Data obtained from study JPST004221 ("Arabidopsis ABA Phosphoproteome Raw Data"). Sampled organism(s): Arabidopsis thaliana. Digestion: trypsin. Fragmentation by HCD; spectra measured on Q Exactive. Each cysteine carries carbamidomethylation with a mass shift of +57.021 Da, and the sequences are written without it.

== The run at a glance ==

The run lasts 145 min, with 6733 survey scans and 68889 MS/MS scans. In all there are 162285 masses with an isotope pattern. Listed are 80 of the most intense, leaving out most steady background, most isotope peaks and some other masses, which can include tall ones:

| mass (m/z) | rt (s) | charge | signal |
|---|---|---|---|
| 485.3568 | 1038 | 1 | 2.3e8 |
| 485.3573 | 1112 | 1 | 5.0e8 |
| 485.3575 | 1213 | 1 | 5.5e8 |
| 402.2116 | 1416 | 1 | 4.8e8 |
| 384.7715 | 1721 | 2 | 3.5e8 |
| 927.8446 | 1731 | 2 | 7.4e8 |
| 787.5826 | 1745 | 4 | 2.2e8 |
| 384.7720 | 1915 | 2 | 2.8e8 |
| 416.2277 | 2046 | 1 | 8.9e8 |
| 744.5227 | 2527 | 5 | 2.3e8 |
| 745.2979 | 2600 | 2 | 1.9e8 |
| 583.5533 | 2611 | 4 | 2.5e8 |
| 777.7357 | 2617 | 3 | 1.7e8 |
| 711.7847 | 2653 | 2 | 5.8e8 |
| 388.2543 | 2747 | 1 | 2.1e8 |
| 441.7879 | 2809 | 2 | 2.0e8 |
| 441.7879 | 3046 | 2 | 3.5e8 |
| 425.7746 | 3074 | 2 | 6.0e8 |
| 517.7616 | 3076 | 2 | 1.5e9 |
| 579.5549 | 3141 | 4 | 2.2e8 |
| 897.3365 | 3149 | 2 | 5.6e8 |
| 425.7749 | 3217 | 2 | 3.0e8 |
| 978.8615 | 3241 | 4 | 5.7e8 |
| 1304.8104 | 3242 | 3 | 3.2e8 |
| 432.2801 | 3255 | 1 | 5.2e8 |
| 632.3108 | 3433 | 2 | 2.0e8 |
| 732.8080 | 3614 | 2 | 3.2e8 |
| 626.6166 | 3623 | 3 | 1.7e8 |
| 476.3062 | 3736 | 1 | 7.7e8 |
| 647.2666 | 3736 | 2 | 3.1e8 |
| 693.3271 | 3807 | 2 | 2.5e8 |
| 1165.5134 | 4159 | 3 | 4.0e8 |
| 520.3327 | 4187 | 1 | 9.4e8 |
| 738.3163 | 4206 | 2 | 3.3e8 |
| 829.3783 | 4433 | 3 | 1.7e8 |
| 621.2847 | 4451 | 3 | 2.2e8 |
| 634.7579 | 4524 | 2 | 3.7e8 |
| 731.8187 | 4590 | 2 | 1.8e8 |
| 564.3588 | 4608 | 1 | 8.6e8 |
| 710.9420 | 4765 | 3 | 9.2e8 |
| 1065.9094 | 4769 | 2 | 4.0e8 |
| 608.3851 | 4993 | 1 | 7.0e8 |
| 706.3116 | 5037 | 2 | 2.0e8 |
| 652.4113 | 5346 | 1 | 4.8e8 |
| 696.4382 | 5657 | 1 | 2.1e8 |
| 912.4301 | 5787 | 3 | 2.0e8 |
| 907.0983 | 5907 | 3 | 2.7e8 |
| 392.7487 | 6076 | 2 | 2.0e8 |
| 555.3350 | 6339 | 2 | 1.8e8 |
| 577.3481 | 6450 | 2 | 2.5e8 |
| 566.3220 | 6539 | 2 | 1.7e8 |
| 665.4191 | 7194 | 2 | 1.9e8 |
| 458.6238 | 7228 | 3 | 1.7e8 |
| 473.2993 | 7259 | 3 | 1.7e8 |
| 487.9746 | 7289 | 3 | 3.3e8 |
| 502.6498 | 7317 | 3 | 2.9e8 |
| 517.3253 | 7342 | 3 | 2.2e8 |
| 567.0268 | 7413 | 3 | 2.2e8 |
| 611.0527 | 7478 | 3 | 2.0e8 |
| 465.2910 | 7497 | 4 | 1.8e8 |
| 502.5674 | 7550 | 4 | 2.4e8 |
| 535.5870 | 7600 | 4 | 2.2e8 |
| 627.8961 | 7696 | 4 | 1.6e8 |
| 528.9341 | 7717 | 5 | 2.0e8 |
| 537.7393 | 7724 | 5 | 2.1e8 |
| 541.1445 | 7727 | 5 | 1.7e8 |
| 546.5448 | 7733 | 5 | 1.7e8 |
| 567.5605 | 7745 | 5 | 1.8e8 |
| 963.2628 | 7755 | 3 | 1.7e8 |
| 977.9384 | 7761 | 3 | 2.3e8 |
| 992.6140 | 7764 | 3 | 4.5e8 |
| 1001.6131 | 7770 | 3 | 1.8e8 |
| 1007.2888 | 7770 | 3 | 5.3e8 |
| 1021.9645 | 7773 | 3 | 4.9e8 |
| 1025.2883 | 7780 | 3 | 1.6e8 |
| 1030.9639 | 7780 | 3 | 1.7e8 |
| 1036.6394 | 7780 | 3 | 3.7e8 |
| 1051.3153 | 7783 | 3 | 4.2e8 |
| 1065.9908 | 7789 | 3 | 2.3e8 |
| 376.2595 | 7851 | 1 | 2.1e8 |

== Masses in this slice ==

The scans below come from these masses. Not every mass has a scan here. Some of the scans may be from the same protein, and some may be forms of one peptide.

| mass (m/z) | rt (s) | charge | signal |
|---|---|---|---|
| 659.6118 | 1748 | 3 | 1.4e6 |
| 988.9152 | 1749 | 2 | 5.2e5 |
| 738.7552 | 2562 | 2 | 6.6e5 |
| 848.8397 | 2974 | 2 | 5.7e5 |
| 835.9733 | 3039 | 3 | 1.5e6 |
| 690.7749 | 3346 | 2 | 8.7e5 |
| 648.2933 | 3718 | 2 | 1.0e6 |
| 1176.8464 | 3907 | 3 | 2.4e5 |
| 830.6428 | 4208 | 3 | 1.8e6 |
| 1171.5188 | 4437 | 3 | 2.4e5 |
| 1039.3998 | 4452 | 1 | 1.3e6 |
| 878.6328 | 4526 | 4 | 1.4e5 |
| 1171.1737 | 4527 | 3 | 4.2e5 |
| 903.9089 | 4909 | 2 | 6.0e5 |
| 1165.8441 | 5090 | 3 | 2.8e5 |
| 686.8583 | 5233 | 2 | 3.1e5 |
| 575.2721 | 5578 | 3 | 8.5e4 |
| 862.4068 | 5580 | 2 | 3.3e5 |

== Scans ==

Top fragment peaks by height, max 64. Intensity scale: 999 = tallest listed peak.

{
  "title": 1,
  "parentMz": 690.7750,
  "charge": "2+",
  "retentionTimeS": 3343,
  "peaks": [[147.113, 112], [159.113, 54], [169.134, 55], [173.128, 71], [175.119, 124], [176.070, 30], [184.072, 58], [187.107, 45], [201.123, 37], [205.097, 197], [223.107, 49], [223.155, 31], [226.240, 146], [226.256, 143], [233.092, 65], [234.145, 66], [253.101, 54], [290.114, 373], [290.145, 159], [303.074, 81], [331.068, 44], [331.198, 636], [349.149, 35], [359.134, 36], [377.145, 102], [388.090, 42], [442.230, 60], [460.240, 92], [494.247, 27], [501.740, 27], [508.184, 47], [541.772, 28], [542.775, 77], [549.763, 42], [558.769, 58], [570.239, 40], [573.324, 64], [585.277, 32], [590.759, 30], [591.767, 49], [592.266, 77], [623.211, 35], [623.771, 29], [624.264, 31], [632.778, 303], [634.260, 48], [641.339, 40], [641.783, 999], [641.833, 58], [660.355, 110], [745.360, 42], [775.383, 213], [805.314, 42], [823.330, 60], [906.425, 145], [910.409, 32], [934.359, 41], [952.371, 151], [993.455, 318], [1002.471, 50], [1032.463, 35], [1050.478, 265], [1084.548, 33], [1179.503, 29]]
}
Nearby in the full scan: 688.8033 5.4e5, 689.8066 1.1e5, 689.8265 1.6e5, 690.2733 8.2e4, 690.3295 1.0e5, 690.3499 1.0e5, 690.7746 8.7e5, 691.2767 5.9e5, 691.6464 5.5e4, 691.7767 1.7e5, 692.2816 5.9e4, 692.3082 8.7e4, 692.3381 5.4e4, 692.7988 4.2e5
Leading candidate: S[+79.9663]YGSMDSLEPSK [very high]
From: AT5G14540 protein (At5g14540, B9DHK3)
Annotation: y1+ = 147.113, internal-SL-CO = 173.128, internal-SL = 201.123, b2-H3PO4+ = 233.092, y2+ = 234.145, b3-H3PO4+ = 290.114, a2+ = 303.074, b2+ = 331.068, y3+ = 331.198, b4-H3PO4+ = 377.145, b3+ = 388.090, y4-H2O+ = 442.230, y4+ = 460.240, b5-H3PO4+ = 508.184, y5+ = 573.324, b6-H3PO4+ = 623.211, precursor-H3PO4++ = 641.783, y6+ = 660.355, y7+ = 775.383, b8-H3PO4+ = 823.330, y8+ = 906.425, b9-H3PO4+ = 952.371, y9+ = 993.455, y10-H2O+ = 1032.463, y10+ = 1050.478

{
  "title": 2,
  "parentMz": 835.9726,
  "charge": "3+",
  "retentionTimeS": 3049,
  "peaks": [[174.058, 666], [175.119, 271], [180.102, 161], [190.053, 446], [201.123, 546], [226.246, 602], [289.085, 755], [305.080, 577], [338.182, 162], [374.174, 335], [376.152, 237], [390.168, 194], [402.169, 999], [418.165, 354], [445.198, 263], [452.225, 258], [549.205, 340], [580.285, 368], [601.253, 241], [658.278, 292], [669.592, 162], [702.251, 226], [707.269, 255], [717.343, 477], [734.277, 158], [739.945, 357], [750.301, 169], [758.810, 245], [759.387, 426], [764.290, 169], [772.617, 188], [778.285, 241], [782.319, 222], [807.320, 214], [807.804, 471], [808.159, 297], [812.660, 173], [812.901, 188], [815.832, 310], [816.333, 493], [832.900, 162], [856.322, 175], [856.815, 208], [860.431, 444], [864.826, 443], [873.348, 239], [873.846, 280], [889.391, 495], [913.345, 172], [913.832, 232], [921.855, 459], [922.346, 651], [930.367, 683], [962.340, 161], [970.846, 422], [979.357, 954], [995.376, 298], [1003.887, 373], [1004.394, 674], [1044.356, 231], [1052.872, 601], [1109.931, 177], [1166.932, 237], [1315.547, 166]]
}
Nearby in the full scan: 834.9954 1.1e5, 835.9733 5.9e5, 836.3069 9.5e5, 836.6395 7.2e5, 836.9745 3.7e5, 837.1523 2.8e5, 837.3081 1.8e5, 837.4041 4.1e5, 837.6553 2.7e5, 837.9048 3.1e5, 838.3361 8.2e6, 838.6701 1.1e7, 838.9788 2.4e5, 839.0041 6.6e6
Leading candidate: [+42.0106]-MDLM[+15.9949]NDNSNNS[+79.9663]QDGDHQNYR [high]
From: AT5G14540 protein (At5g14540, B9DHK3)
Annotation: b1+ = 174.058, y1+ = 175.119, b2+ = 289.085, y2+ = 338.182, a3+ = 374.174, internal-DLM[+15.9949] = 376.152, b3+ = 402.169, y7++ = 445.198, y3+ = 452.225, b4+ = 549.205, y4+ = 580.285, y10-H3PO4++ = 601.253, y11-H3PO4++ = 658.278, y17+++ = 702.251, y11++ = 707.269, y5+ = 717.343, y18+++ = 739.945, y13-H3PO4++ = 758.810, y12++ = 764.290, y19+++ = 778.285, y13++ = 807.804, y14-H3PO4++ = 815.832, y14-H3PO4++ isotope = 816.333, y14++ = 864.826, y15-H3PO4++ = 873.348, y15-H3PO4++ isotope = 873.846, y7+ = 889.391, y15-NH3++ = 913.832, y16-H3PO4++ = 930.367, y16-NH3++ = 970.846, b8+ = 979.357, y17-H3PO4++ = 1003.887, y17-H3PO4++ isotope = 1004.394, y17-NH3++ = 1044.356, y17++ = 1052.872, y19++ = 1166.932, y11-H3PO4+ = 1315.547

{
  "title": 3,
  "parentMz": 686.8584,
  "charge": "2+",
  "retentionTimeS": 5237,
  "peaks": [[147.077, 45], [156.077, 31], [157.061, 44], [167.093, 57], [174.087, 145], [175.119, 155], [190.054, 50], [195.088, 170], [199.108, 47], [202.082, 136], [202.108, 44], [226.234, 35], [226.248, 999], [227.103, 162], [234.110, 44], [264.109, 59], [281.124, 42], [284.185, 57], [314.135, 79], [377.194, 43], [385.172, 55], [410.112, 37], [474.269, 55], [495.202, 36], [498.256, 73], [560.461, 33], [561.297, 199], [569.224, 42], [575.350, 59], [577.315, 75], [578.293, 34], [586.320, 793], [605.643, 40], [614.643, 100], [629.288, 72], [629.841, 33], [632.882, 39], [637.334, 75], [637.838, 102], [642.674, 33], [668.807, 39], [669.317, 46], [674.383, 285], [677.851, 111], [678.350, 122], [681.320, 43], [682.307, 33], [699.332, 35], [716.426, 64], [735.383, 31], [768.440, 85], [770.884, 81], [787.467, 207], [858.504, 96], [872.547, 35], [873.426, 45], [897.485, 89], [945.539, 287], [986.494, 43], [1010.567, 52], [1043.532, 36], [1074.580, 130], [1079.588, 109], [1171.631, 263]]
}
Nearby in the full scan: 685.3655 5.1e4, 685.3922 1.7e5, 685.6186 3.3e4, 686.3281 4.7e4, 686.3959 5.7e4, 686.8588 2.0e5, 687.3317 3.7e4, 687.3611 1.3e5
Leading candidate: NSPESAIISAIDR [very high]
From: AT5G14540 protein (At5g14540, B9DHK3)
Annotation: a2+ = 174.087, y1+ = 175.119, internal-PE-CO = 199.108, b2+ = 202.082, internal-PE = 227.103, b3-H2O+ = 281.124, internal-SPE = 314.135, internal-PESA = 385.172, y4+ = 474.269, internal-PESAI = 498.256, y5+ = 561.297, b6-NH3+ = 569.224, y11-H2O++ = 577.315, y11++ = 586.320, y12++ = 629.841, y6+ = 674.383, precursor-H2O++ = 677.851, precursor-NH3++ = 678.350, b7-H2O+ = 681.320, b7-NH3+ = 682.307, b7+ = 699.332, y7+ = 787.467, y8+ = 858.504, y9+ = 945.539, y10+ = 1074.580, y11+ = 1171.631

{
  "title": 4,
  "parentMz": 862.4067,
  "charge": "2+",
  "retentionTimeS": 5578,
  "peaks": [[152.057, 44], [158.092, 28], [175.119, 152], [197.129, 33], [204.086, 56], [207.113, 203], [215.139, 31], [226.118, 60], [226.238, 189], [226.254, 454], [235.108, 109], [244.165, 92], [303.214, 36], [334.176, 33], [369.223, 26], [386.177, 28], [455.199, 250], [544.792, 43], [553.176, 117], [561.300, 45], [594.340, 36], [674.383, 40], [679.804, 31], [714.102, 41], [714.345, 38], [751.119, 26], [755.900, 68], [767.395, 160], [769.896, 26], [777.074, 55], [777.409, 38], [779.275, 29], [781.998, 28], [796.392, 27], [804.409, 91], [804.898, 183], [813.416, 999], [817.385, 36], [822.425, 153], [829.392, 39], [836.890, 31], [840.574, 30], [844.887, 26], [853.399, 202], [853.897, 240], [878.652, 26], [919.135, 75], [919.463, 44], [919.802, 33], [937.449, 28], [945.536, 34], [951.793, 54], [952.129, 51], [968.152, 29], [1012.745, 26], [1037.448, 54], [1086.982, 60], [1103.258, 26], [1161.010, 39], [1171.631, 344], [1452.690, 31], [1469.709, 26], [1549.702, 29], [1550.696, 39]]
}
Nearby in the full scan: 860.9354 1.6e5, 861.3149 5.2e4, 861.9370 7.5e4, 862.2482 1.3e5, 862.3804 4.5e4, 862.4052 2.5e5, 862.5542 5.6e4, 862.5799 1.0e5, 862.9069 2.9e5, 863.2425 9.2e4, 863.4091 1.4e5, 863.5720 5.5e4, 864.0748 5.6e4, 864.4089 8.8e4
Compared with scan 3, the neutral mass is about 351.10 Da heavier. The peaks in common include scan 3's y1+, y5+, y6+, y9+ and y11+. Moved by the same mass: that scan's b2+ to 553.176 (b4+ here).
Leading candidate: DRNS[+79.9663]PESAIISAIDR [very high]
From: AT5G14540 protein (At5g14540, B9DHK3)
Annotation: y1-NH3+ = 158.092, y1+ = 175.119, b3+ = 386.177, b4-H3PO4+ = 455.199, b4+ = 553.176, y5+ = 561.300, y6+ = 674.383, y14-H3PO4++ = 755.900, b6+ = 779.275, y14++ = 804.898, precursor-H3PO4++ = 813.416, precursor-H2O++ = 853.399, precursor-NH3++ = 853.897, y9+ = 945.536, y11+ = 1171.631, y13+ = 1452.690, b14+ = 1549.702, b14+ isotope = 1550.696

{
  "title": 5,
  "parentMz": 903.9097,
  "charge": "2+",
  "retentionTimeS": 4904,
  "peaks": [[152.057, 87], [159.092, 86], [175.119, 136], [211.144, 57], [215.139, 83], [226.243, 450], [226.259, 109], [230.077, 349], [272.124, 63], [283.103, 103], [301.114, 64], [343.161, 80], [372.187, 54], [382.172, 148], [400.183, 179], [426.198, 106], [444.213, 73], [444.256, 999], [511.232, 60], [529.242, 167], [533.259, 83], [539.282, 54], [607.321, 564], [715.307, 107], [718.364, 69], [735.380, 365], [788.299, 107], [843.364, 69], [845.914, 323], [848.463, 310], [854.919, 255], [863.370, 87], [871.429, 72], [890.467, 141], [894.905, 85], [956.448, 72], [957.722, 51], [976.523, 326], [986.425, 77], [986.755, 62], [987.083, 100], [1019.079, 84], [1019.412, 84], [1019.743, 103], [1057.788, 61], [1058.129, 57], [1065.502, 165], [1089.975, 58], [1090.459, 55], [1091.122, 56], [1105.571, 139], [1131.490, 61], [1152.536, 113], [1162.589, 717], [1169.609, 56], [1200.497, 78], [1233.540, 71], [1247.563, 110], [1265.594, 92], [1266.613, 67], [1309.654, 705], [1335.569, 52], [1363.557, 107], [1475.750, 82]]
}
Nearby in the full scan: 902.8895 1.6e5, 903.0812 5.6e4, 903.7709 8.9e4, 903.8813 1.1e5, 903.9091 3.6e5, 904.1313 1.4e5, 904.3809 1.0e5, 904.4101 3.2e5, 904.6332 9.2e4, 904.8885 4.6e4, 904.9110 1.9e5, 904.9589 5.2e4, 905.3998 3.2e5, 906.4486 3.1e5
Leading candidate: GSSS[+79.9663]VFGEQLQYPATR [low] / GSS[+79.9663]SVFGEQLQYPATR [very low] / GS[+79.9663]SSVFGEQLQYPATR [very low]
Positional isomers that this scan does not fully resolve.
From: Prolyl endopeptidase (At1g76140, F4I2A0)
Annotation for the first candidate: y1+ = 175.119, b4-H3PO4+ = 301.114, b5-H3PO4+ = 400.183, y4+ = 444.256, y5+ = 607.321, y6+ = 735.380, y7+ = 848.463, precursor-H3PO4++ = 854.919, precursor-H2O++ = 894.905, y8+ = 976.523, y9+ = 1105.571, y10+ = 1162.589, b11+ = 1200.497, y11+ = 1309.654, a12+ = 1335.569, b12+ = 1363.557

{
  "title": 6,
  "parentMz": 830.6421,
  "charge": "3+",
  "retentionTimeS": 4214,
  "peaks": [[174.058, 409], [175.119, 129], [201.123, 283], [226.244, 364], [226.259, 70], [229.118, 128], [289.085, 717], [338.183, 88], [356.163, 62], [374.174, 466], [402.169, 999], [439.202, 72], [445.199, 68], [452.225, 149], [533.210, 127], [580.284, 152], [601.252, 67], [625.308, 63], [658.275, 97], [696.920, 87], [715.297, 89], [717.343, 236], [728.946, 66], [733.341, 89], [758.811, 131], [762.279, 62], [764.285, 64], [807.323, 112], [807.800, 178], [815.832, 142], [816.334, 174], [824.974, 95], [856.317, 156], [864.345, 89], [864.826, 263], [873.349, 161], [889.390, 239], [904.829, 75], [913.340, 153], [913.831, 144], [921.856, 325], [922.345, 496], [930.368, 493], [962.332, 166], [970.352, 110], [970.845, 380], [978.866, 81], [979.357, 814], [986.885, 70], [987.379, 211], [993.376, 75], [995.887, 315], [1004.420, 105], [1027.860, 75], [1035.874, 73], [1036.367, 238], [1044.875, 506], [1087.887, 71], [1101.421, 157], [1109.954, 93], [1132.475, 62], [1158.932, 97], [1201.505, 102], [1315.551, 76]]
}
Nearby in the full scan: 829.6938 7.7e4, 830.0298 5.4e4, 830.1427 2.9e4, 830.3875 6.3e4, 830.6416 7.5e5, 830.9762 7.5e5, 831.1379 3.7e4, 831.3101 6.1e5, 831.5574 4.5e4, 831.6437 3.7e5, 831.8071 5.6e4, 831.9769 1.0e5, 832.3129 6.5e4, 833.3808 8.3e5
Against scan 2, this peptide measures about 15.99 Da lighter. The peaks in common include scan 2's y3+, y4+, y5+, y7+, y7++, y12++, y13++ and y14++. Shifted by that mass, divided by the ion's charge: that scan's b4+ to 533.210, y17++ to 1044.875, y17+++ to 696.920, y19++ to 1158.932.
Leading candidate: [+42.0106]-MDLMNDNSNNS[+79.9663]QDGDHQNYR [very high]
From: AT5G14540 protein (At5g14540, B9DHK3)
Annotation: b1+ = 174.058, y1+ = 175.119, internal-DL-CO = 201.123, internal-DL = 229.118, b2+ = 289.085, y2+ = 338.183, a3+ = 374.174, b3+ = 402.169, y7++ = 445.199, y3+ = 452.225, b4+ = 533.210, y4+ = 580.284, y10-H3PO4++ = 601.252, y11-H3PO4++ = 658.275, y17+++ = 696.920, y12-H3PO4++ = 715.297, y5+ = 717.343, y13-H3PO4++ = 758.811, b6+ = 762.279, y12++ = 764.285, y13++ = 807.800, y14-H3PO4++ = 815.832, y14-H3PO4++ isotope = 816.334, y14++ = 864.826, y15-H3PO4++ = 873.349, y7+ = 889.390, y15-NH3++ = 913.831, y16-H3PO4++ = 930.368, y16-H2O++ = 970.352, y16++ = 979.357, y17-H3PO4++ = 995.887, y8+ = 1004.420, y17-H2O++ = 1035.874, y17-NH3++ = 1036.367, y17++ = 1044.875, y18++ = 1101.421, y19-H3PO4++ = 1109.954, y9+ = 1132.475, y19++ = 1158.932, y10-H3PO4+ = 1201.505, y11-H3PO4+ = 1315.551

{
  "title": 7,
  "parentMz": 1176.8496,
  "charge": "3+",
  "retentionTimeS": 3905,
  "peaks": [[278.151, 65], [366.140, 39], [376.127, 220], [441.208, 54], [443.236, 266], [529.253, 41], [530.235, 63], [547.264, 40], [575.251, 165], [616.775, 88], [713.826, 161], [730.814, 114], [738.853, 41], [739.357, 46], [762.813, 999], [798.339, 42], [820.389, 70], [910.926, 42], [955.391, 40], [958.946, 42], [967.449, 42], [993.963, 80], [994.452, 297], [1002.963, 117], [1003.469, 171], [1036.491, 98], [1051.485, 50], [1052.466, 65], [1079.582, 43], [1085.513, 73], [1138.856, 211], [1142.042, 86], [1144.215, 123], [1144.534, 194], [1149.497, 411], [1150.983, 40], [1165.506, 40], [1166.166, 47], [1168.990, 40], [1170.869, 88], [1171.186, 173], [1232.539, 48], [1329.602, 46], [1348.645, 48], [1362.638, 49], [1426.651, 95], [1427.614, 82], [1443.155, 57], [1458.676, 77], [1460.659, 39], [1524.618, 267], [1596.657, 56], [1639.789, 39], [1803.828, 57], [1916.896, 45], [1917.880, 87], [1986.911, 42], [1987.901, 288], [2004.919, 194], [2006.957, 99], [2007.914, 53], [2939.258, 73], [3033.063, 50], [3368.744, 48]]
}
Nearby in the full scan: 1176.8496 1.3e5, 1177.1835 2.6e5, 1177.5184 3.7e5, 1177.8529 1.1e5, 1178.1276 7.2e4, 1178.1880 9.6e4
Leading candidate: QPPSHPPPGSAPSQQYYNAPPT[+79.9663]PPSM[+15.9949]YDGPGGR [high]
From: AT5G14540 protein (At5g14540, B9DHK3)
Annotation: internal-PPT[+79.9663] = 376.127, internal-PSQQ = 441.208, y5+ = 443.236, b5-H2O+ = 529.253, b5-NH3+ = 530.235, b5+ = 547.264, y11++ = 575.251, y12-H3PO4++ = 616.775, y14-H3PO4++ = 713.826, y14-CH4SO++ = 730.814, b15-NH3++ = 738.853, b15-NH3++ isotope = 739.357, y14++ = 762.813, y15++ = 798.339, b16-NH3++ = 820.389, y9+ = 955.391, b18++ = 967.449, b19-H2O++ = 993.963, b19-NH3++ = 994.452, b19++ = 1002.963, b19++ isotope = 1003.469, b11-NH3+ = 1036.491, b20++ = 1051.485, y11+ = 1149.497, precursor-NH3+++ = 1171.186, y12-H3PO4+ = 1232.539, y13-H3PO4+ = 1329.602, b14-NH3+ = 1348.645, y14-H3PO4+ = 1426.651, y14+ = 1524.618, b19-H2O+ = 1986.911, b19-NH3+ = 1987.901, b19+ = 2004.919

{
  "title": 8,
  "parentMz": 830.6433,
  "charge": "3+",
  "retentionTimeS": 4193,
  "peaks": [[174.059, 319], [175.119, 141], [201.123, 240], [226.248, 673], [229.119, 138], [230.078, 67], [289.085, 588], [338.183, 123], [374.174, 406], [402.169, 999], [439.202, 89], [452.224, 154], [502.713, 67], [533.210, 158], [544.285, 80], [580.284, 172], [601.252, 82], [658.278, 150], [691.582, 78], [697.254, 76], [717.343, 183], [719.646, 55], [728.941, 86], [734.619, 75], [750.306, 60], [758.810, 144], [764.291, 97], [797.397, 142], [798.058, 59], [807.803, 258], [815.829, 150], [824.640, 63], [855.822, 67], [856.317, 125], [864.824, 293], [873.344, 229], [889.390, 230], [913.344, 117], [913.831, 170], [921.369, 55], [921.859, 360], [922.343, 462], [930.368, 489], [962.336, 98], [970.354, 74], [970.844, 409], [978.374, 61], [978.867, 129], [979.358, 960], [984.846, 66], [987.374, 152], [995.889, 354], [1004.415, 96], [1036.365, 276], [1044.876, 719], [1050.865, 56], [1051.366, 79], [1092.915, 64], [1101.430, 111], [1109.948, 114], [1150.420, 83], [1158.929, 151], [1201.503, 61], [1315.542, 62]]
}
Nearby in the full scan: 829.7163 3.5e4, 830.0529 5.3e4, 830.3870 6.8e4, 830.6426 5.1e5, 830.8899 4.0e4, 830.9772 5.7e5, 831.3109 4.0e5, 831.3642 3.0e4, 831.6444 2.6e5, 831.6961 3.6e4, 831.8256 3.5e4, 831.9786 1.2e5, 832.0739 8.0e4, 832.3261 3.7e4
The same precursor as scan 6 and at about the same time. The peaks in common include that scan's y8+, y12++, y13++, y14++, y16++, y17++, y18++ and y19++.
Leading candidate: [+42.0106]-MDLMNDNSNNS[+79.9663]QDGDHQNYR [very high]
From: AT5G14540 protein (At5g14540, B9DHK3)
Annotation: b1+ = 174.059, y1+ = 175.119, internal-DL-CO = 201.123, internal-DL = 229.119, internal-ND = 230.078, b2+ = 289.085, y2+ = 338.183, a3+ = 374.174, b3+ = 402.169, y3+ = 452.224, y8++ = 502.713, b4+ = 533.210, y4+ = 580.284, y10-H3PO4++ = 601.252, y11-H3PO4++ = 658.278, y5+ = 717.343, y18+++ = 734.619, y13-H3PO4++ = 758.810, y12++ = 764.291, y13++ = 807.803, y14-H3PO4++ = 815.829, precursor-H2O+++ = 824.640, y14-H2O++ = 855.822, y14-NH3++ = 856.317, y14++ = 864.824, y15-H3PO4++ = 873.344, y7+ = 889.390, y15-NH3++ = 913.831, y15++ = 922.343, y16-H3PO4++ = 930.368, y16-H2O++ = 970.354, y16++ = 979.358, y17-H3PO4++ = 995.889, y8+ = 1004.415, y17-NH3++ = 1036.365, y17++ = 1044.876, y18-NH3++ = 1092.915, y18++ = 1101.430, y19-H3PO4++ = 1109.948, y19-NH3++ = 1150.420, y19++ = 1158.929, y10-H3PO4+ = 1201.503, y11-H3PO4+ = 1315.542

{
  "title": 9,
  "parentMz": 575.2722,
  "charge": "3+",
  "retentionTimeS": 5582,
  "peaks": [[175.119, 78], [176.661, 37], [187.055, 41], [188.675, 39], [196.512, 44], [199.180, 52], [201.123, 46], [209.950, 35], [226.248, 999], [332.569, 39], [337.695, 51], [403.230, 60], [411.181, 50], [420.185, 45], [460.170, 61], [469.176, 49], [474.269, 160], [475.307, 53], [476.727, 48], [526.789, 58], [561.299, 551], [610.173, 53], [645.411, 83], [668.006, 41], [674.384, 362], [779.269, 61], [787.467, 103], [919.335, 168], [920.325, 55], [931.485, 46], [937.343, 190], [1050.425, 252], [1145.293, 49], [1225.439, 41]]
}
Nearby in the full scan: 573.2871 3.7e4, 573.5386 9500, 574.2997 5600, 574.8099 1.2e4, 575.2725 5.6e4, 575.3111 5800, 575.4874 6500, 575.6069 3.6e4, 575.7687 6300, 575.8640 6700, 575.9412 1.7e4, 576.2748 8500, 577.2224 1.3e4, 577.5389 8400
The same neutral mass as scan 4, in a different charge state and at about the same time. The peaks in common include scan 4's b6+, y1+, y5+ and y6+.
Leading candidate: DRNS[+79.9663]PESAIISAIDR [very high]
From: AT5G14540 protein (At5g14540, B9DHK3)
Annotation: y1+ = 175.119, internal-IS = 201.123, y6++ = 337.695, y3+ = 403.230, b8-H3PO4++ = 420.185, b8-H2O++ = 460.170, b8++ = 469.176, y4+ = 474.269, b9-H3PO4++ = 476.727, y5+ = 561.299, y6+ = 674.384, b6+ = 779.269, y7+ = 787.467, b8-H2O+ = 919.335, b8+ = 937.343, b9+ = 1050.425

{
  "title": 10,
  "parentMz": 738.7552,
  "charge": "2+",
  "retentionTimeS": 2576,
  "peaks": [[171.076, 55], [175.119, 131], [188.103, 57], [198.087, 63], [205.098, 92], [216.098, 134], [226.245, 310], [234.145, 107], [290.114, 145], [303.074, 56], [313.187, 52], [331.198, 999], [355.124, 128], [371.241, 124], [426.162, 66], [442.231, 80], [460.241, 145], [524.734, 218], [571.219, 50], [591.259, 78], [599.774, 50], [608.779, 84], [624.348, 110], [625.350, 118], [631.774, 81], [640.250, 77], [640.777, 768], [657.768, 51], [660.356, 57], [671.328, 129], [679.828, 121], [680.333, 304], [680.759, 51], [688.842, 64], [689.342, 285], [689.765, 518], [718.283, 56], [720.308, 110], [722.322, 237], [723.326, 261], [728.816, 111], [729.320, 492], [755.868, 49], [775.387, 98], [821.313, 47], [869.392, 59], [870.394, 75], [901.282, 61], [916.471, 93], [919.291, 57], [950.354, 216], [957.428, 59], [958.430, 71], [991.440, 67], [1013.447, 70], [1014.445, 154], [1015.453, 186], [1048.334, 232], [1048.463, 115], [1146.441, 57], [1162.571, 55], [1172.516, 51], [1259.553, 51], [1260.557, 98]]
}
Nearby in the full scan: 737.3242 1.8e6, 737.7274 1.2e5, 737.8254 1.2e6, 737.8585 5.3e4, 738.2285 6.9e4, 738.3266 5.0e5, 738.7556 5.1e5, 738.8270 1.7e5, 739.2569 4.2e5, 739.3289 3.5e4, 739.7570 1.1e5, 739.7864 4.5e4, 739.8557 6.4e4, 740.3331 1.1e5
Compared with scan 1, this peptide measures about 95.96 Da heavier. Recurring here: that scan's y2+, y3+, y4+, y6+ and y7+. Shifted by that mass: scan 1's y10+ to 1146.441.
Leading candidate: S[+79.9663]YGS[+79.9663]M[+15.9949]DSLEPSK [very high]
From: AT5G14540 protein (At5g14540, B9DHK3)
Annotation: y2+ = 234.145, b3-H3PO4+ = 290.114, a2+ = 303.074, y3-H2O+ = 313.187, y3+ = 331.198, y4-H2O+ = 442.231, y4+ = 460.241, y10-H3PO4++ = 524.734, y6+ = 660.356, precursor-H3PO4++ = 689.765, y7+ = 775.387, b8-H3PO4+ = 919.291, y9-H3PO4+ = 991.440, b9-H3PO4+ = 1048.334, y10-H3PO4+ = 1048.463, y10+ = 1146.441

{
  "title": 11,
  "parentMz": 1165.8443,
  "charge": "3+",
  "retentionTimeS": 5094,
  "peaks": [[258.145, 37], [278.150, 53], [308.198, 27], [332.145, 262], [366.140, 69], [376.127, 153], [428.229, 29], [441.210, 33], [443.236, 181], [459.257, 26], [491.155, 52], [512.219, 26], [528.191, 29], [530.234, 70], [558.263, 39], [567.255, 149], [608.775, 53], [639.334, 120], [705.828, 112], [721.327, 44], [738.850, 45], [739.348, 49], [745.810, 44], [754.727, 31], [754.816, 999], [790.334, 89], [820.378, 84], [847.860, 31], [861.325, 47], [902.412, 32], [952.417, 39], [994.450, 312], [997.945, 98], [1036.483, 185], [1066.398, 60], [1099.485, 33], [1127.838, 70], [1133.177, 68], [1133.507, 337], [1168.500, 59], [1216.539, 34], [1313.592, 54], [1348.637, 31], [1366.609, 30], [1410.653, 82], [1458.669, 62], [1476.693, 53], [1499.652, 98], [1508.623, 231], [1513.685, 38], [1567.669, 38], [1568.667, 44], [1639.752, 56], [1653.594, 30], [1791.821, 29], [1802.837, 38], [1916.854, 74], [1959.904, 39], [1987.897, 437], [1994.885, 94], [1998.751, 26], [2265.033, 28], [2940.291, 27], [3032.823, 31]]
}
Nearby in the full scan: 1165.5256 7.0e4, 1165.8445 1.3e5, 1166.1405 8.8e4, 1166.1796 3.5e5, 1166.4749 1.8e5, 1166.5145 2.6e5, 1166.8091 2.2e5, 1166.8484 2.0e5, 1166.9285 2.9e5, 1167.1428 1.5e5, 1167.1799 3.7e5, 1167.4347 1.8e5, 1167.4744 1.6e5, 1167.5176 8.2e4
Leading candidate: [-17.0265]-QPPSHPPPGSAPSQQYYNAPPT[+79.9663]PPSMYDGPGGR [high]
From: AT5G14540 protein (At5g14540, B9DHK3)
Annotation: a3+ = 278.150, internal-PPT[+79.9663] = 376.127, internal-PSQQ = 441.210, y5+ = 443.236, b5+ = 530.234, y6+ = 558.263, y11++ = 567.255, y12-H3PO4++ = 608.775, y14-H3PO4++ = 705.828, y7+ = 721.327, b15++ = 738.850, b15++ isotope = 739.348, y14-H2O++ = 745.810, y14++ = 754.816, y15++ = 790.334, b16++ = 820.378, b19++ = 994.450, b11+ = 1036.483, precursor-H3PO4+++ = 1133.177, y11+ = 1133.507, y12-H3PO4+ = 1216.539, y13-H3PO4+ = 1313.592, b14+ = 1348.637, y14-H3PO4+ = 1410.653, b15-H2O+ = 1458.669, b15+ = 1476.693, y14+ = 1508.623, b16+ = 1639.752, b18+ = 1916.854, a19+ = 1959.904, b19+ = 1987.897, b22-H3PO4+ = 2265.033

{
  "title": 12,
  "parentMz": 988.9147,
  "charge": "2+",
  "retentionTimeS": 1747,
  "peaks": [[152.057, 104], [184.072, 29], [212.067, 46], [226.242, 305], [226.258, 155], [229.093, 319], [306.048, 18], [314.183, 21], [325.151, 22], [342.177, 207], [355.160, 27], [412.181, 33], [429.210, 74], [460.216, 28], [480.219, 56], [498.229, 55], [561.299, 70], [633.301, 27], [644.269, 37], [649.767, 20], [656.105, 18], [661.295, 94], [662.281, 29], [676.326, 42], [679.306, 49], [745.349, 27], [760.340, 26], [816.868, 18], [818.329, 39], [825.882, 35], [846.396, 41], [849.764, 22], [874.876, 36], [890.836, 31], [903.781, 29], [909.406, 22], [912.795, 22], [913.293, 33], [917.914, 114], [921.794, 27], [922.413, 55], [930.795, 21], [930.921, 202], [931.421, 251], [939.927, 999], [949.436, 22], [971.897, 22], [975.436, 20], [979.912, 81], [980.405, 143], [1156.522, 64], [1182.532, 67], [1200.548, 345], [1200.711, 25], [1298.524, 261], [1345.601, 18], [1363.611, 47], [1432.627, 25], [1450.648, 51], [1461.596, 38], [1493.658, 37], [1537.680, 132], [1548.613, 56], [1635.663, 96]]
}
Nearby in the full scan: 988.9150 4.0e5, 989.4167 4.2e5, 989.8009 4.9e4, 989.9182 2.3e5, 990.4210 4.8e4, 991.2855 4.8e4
Leading candidate: NNISSYPQETS[+79.9663]DREEK [high] / NNISSYPQET[+79.9663]SDREEK [very low]
Positional isomers that this scan does not fully resolve.
From: Kinesin-like protein KIN-13A (KIN13A, Q940B8)
Annotation for the first candidate: b2-NH3+ = 212.067, b2+ = 229.093, a3+ = 314.183, b3-NH3+ = 325.151, b3+ = 342.177, internal-PQE = 355.160, b4-NH3+ = 412.181, b4+ = 429.210, b5-H2O+ = 498.229, y4+ = 561.299, y10++ = 649.767, b6-H2O+ = 661.295, b6-NH3+ = 662.281, y5+ = 676.326, b6+ = 679.306, y6-H3PO4+ = 745.349, y13++ = 818.329, y14-H3PO4++ = 825.882, y7-H3PO4+ = 846.396, y14++ = 874.876, precursor-H3PO4++ = 939.927, y8-H3PO4+ = 975.436, precursor-H2O++ = 979.912, precursor-NH3++ = 980.405, y10-H3PO4+ = 1200.548, y10+ = 1298.524, y11-H3PO4+ = 1363.611, y12-H3PO4+ = 1450.648, y11+ = 1461.596, y13-H3PO4+ = 1537.680, y12+ = 1548.613, y13+ = 1635.663

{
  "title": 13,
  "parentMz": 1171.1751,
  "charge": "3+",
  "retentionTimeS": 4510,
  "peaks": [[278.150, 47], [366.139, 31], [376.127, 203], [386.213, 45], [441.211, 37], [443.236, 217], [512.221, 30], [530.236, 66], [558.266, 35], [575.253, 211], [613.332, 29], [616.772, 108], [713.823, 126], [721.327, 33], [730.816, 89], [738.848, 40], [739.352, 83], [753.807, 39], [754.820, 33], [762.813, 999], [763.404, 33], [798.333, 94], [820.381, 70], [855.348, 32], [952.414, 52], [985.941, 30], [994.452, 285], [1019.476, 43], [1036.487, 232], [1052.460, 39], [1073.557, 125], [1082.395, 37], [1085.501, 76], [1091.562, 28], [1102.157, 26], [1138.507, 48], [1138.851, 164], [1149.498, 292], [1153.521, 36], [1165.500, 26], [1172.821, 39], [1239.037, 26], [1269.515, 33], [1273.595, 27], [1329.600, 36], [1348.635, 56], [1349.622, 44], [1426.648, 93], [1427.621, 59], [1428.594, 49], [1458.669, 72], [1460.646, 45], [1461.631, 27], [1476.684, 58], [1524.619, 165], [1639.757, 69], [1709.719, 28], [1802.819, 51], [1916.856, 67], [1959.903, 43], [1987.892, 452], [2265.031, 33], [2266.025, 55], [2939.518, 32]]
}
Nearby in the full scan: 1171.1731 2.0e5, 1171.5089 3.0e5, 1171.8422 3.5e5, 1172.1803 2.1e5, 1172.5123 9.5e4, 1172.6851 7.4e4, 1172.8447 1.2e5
Against scan 11, this peptide measures about 15.99 Da heavier. The peaks in common include scan 11's b16+, b16++, b18+, b19+, b19++, y5+, y6+ and y7+. Shifted by that mass, divided by the ion's charge: scan 11's y11+ to 1149.498, y11++ to 575.253, y14+ to 1524.619, y14++ to 762.813, y15++ to 798.333.
Leading candidate: [-17.0265]-QPPSHPPPGSAPSQQYYNAPPT[+79.9663]PPSM[+15.9949]YDGPGGR [very high]
From: AT5G14540 protein (At5g14540, B9DHK3)
Annotation: a3+ = 278.150, internal-PPT[+79.9663] = 376.127, y4+ = 386.213, internal-PSQQ = 441.211, y5+ = 443.236, b5-H2O+ = 512.221, b5+ = 530.236, y6+ = 558.266, y11++ = 575.253, y12-H3PO4++ = 616.772, y14-H3PO4++ = 713.823, y7+ = 721.327, y14-CH4SO++ = 730.816, b15++ = 738.848, y14-H2O++ = 753.807, y14++ = 762.813, y15++ = 798.333, b16++ = 820.381, y16++ = 855.348, b19-NH3++ = 985.941, b19++ = 994.452, b11+ = 1036.487, y11-CH4SO+ = 1085.501, precursor-H3PO4+++ = 1138.507, precursor-H3PO4+++ isotope = 1138.851, y11+ = 1149.498, precursor-NH3+++ = 1165.500, b25-H3PO4++ = 1273.595, y13-H3PO4+ = 1329.600, b14+ = 1348.635, y14-H3PO4+ = 1426.648, b15-H2O+ = 1458.669, b15+ = 1476.684, y14+ = 1524.619, b16+ = 1639.757, b17+ = 1802.819, b18+ = 1916.856, a19+ = 1959.903, b19+ = 1987.892, b22-H3PO4+ = 2265.031, b22-H3PO4+ isotope = 2266.025

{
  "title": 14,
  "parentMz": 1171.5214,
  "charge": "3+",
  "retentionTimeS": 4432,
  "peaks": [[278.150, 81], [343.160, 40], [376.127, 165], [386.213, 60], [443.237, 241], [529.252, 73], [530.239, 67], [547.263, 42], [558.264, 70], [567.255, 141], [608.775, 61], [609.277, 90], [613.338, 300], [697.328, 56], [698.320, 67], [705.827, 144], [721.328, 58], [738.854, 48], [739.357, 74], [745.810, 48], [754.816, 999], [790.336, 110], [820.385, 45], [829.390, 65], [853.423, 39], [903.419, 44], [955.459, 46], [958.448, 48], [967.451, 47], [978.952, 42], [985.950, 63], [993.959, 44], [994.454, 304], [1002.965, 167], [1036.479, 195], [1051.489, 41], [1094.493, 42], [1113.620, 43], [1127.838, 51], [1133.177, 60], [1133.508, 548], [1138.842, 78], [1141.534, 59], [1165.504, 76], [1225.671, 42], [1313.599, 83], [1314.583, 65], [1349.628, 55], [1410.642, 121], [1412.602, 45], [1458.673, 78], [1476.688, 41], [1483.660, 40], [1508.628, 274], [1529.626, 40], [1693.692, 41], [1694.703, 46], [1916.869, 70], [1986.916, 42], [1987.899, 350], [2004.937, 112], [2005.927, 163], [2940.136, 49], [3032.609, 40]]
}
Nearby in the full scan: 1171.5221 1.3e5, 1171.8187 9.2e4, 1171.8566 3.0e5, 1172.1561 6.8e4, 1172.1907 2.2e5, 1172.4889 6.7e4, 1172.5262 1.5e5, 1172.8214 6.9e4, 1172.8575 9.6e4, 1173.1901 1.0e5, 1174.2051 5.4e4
Against scan 7, this peptide measures about 15.98 Da lighter. Shared peaks include scan 7's b5+, b18++, b19+, b19++, b20++ and y5+. Moved by the same mass, divided by the ion's charge: that scan's y11+ to 1133.508, y11++ to 567.255, y14+ to 1508.628, y14++ to 754.816, y15++ to 790.336.
Leading candidate: QPPSHPPPGSAPSQQYYNAPPT[+79.9663]PPSMYDGPGGR [high]
From: AT5G14540 protein (At5g14540, B9DHK3)
Annotation: internal-SAPS = 343.160, internal-PPT[+79.9663] = 376.127, y4+ = 386.213, y5+ = 443.237, b5-H2O+ = 529.252, b5-NH3+ = 530.239, b5+ = 547.263, y6+ = 558.264, y11++ = 567.255, y12-H3PO4++ = 608.775, y12-H3PO4++ isotope = 609.277, y14-H3PO4++ = 705.827, y7+ = 721.328, b15-NH3++ = 738.854, b15-NH3++ isotope = 739.357, y14-H2O++ = 745.810, y14++ = 754.816, y15++ = 790.336, b16-NH3++ = 820.385, b18-H2O++ = 958.448, b18++ = 967.451, b19-H2O++ = 993.959, b19-NH3++ = 994.454, b19++ = 1002.965, b11-NH3+ = 1036.479, b20++ = 1051.489, y11+ = 1133.508, b22-H3PO4++ = 1141.534, precursor-H2O+++ = 1165.504, y13-H3PO4+ = 1313.599, y14-H3PO4+ = 1410.642, b15-NH3+ = 1476.688, y28++ = 1483.660, y14+ = 1508.628, y16+ = 1693.692, y16+ isotope = 1694.703, b18-NH3+ = 1916.869, b19-H2O+ = 1986.916, b19-NH3+ = 1987.899, b19+ = 2004.937, b19+ isotope = 2005.927

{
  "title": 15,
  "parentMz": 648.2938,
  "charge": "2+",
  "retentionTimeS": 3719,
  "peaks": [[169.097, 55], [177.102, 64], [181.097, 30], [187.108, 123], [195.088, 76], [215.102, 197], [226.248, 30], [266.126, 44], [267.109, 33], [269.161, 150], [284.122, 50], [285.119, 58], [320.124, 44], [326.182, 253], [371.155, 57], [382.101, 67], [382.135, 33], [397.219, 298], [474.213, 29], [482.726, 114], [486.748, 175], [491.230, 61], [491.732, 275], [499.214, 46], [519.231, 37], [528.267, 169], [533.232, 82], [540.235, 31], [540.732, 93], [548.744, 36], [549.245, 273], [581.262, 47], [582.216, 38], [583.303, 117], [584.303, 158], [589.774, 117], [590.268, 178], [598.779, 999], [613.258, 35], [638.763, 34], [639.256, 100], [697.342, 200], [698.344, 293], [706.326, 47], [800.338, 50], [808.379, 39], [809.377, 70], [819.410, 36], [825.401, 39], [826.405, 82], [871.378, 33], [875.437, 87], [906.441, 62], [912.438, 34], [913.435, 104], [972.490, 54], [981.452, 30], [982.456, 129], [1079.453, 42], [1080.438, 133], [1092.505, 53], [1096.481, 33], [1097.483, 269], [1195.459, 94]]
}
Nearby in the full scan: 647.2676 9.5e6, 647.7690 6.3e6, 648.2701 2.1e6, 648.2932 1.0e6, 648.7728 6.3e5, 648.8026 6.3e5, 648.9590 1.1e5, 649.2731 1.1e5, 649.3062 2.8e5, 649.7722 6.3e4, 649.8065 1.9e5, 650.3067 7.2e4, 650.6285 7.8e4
Leading candidate: unassigned

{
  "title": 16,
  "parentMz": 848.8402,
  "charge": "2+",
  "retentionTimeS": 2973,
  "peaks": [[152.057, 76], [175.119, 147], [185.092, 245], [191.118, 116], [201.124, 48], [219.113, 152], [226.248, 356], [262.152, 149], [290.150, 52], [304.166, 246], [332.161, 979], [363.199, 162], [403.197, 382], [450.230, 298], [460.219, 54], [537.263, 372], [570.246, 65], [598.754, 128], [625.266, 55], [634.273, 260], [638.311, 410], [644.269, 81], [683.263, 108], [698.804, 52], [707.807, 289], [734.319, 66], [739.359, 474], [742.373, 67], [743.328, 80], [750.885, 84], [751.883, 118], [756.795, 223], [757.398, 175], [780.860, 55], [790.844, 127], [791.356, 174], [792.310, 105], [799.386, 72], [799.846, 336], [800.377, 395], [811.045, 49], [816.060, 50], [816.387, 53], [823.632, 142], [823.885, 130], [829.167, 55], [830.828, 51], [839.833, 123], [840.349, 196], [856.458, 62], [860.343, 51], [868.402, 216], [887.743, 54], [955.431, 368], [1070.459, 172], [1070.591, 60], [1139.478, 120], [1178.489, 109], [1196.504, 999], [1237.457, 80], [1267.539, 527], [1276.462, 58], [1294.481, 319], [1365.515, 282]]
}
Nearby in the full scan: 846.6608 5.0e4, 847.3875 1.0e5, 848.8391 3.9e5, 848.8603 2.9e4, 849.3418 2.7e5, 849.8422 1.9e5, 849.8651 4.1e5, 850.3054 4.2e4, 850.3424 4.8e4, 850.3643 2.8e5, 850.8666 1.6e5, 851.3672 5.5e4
Leading candidate: [+42.0106]-AAFAGS[+79.9663]DSETTSSTSR [very high]
From: Catalytic/ hydrolase (At2g35440, Q682E0)
Annotation: y1+ = 175.119, b2+ = 185.092, internal-AF-CO = 191.118, internal-AF = 219.113, y2+ = 262.152, internal-AFA = 290.150, a3+ = 304.166, b3+ = 332.161, y3+ = 363.199, b4+ = 403.197, y4+ = 450.230, b5+ = 460.219, y5+ = 537.263, y11-H3PO4++ = 570.246, y12-H3PO4++ = 598.754, y13-H3PO4++ = 634.273, y6+ = 638.311, b7-H3PO4+ = 644.269, y13++ = 683.263, y14-H3PO4++ = 707.807, y7+ = 739.359, y15-H3PO4++ = 743.328, y14++ = 756.795, y15++ = 792.310, precursor-H3PO4++ = 799.846, precursor-H2O++ = 839.833, b9-H3PO4+ = 860.343, y8+ = 868.402, y9+ = 955.431, y10+ = 1070.459, y11-H3PO4+ = 1139.478, y12-H3PO4+ = 1196.504, y11+ = 1237.457, y13-H3PO4+ = 1267.539, y12-H2O+ = 1276.462, y12+ = 1294.481, y13+ = 1365.515

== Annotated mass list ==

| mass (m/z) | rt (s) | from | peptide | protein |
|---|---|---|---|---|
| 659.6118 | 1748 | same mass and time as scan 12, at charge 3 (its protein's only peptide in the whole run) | NNISSYPQETS[+79.9663]DREEK (site uncertain) | KIN13A (rests on one peptide) |
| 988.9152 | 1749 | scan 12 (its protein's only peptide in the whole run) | NNISSYPQETS[+79.9663]DREEK (site uncertain) | KIN13A (rests on one peptide) |
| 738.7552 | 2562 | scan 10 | S[+79.9663]YGS[+79.9663]M[+15.9949]DSLEPSK | AT5G14540 protein (B9DHK3) |
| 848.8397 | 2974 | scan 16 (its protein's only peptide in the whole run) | [+42.0106]-AAFAGS[+79.9663]DSETTSSTSR | Catalytic/ hydrolase (Q682E0) (rests on one peptide) |
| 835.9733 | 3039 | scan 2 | [+42.0106]-MDLM[+15.9949]NDNSNNS[+79.9663]QDGDHQNYR | AT5G14540 protein (B9DHK3) |
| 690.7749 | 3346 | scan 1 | S[+79.9663]YGSMDSLEPSK | AT5G14540 protein (B9DHK3) |
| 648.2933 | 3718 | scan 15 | not assigned | - |
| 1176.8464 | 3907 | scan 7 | QPPSHPPPGSAPSQQYYNAPPT[+79.9663]PPSM[+15.9949]YDGPGGR | AT5G14540 protein (B9DHK3) |
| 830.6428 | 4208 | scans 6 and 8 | [+42.0106]-MDLMNDNSNNS[+79.9663]QDGDHQNYR | AT5G14540 protein (B9DHK3) |
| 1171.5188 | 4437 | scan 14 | QPPSHPPPGSAPSQQYYNAPPT[+79.9663]PPSMYDGPGGR | AT5G14540 protein (B9DHK3) |
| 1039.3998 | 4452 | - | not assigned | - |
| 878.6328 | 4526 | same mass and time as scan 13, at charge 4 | [-17.0265]-QPPSHPPPGSAPSQQYYNAPPT[+79.9663]PPSM[+15.9949]YDGPGGR | AT5G14540 protein (B9DHK3) |
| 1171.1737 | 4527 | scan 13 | [-17.0265]-QPPSHPPPGSAPSQQYYNAPPT[+79.9663]PPSM[+15.9949]YDGPGGR | AT5G14540 protein (B9DHK3) |
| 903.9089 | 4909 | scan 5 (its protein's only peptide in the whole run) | GSSS[+79.9663]VFGEQLQYPATR (site uncertain) | Prolyl endopeptidase (F4I2A0) (rests on one peptide) |
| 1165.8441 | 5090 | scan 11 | [-17.0265]-QPPSHPPPGSAPSQQYYNAPPT[+79.9663]PPSMYDGPGGR | AT5G14540 protein (B9DHK3) |
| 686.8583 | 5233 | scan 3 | NSPESAIISAIDR | AT5G14540 protein (B9DHK3) |
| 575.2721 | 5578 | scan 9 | DRNS[+79.9663]PESAIISAIDR | AT5G14540 protein (B9DHK3) |
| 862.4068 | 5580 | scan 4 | DRNS[+79.9663]PESAIISAIDR | AT5G14540 protein (B9DHK3) |

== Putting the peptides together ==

- Scans 1, 2, 3, 4, 6, 7, 8, 9, 10, 11, 13 and 14: 5 peptides of AT5G14540 protein (At5g14540, B9DHK3). These scans cover residues 18-37, 101-112, 118-132 and 370-402 of its 547 residues.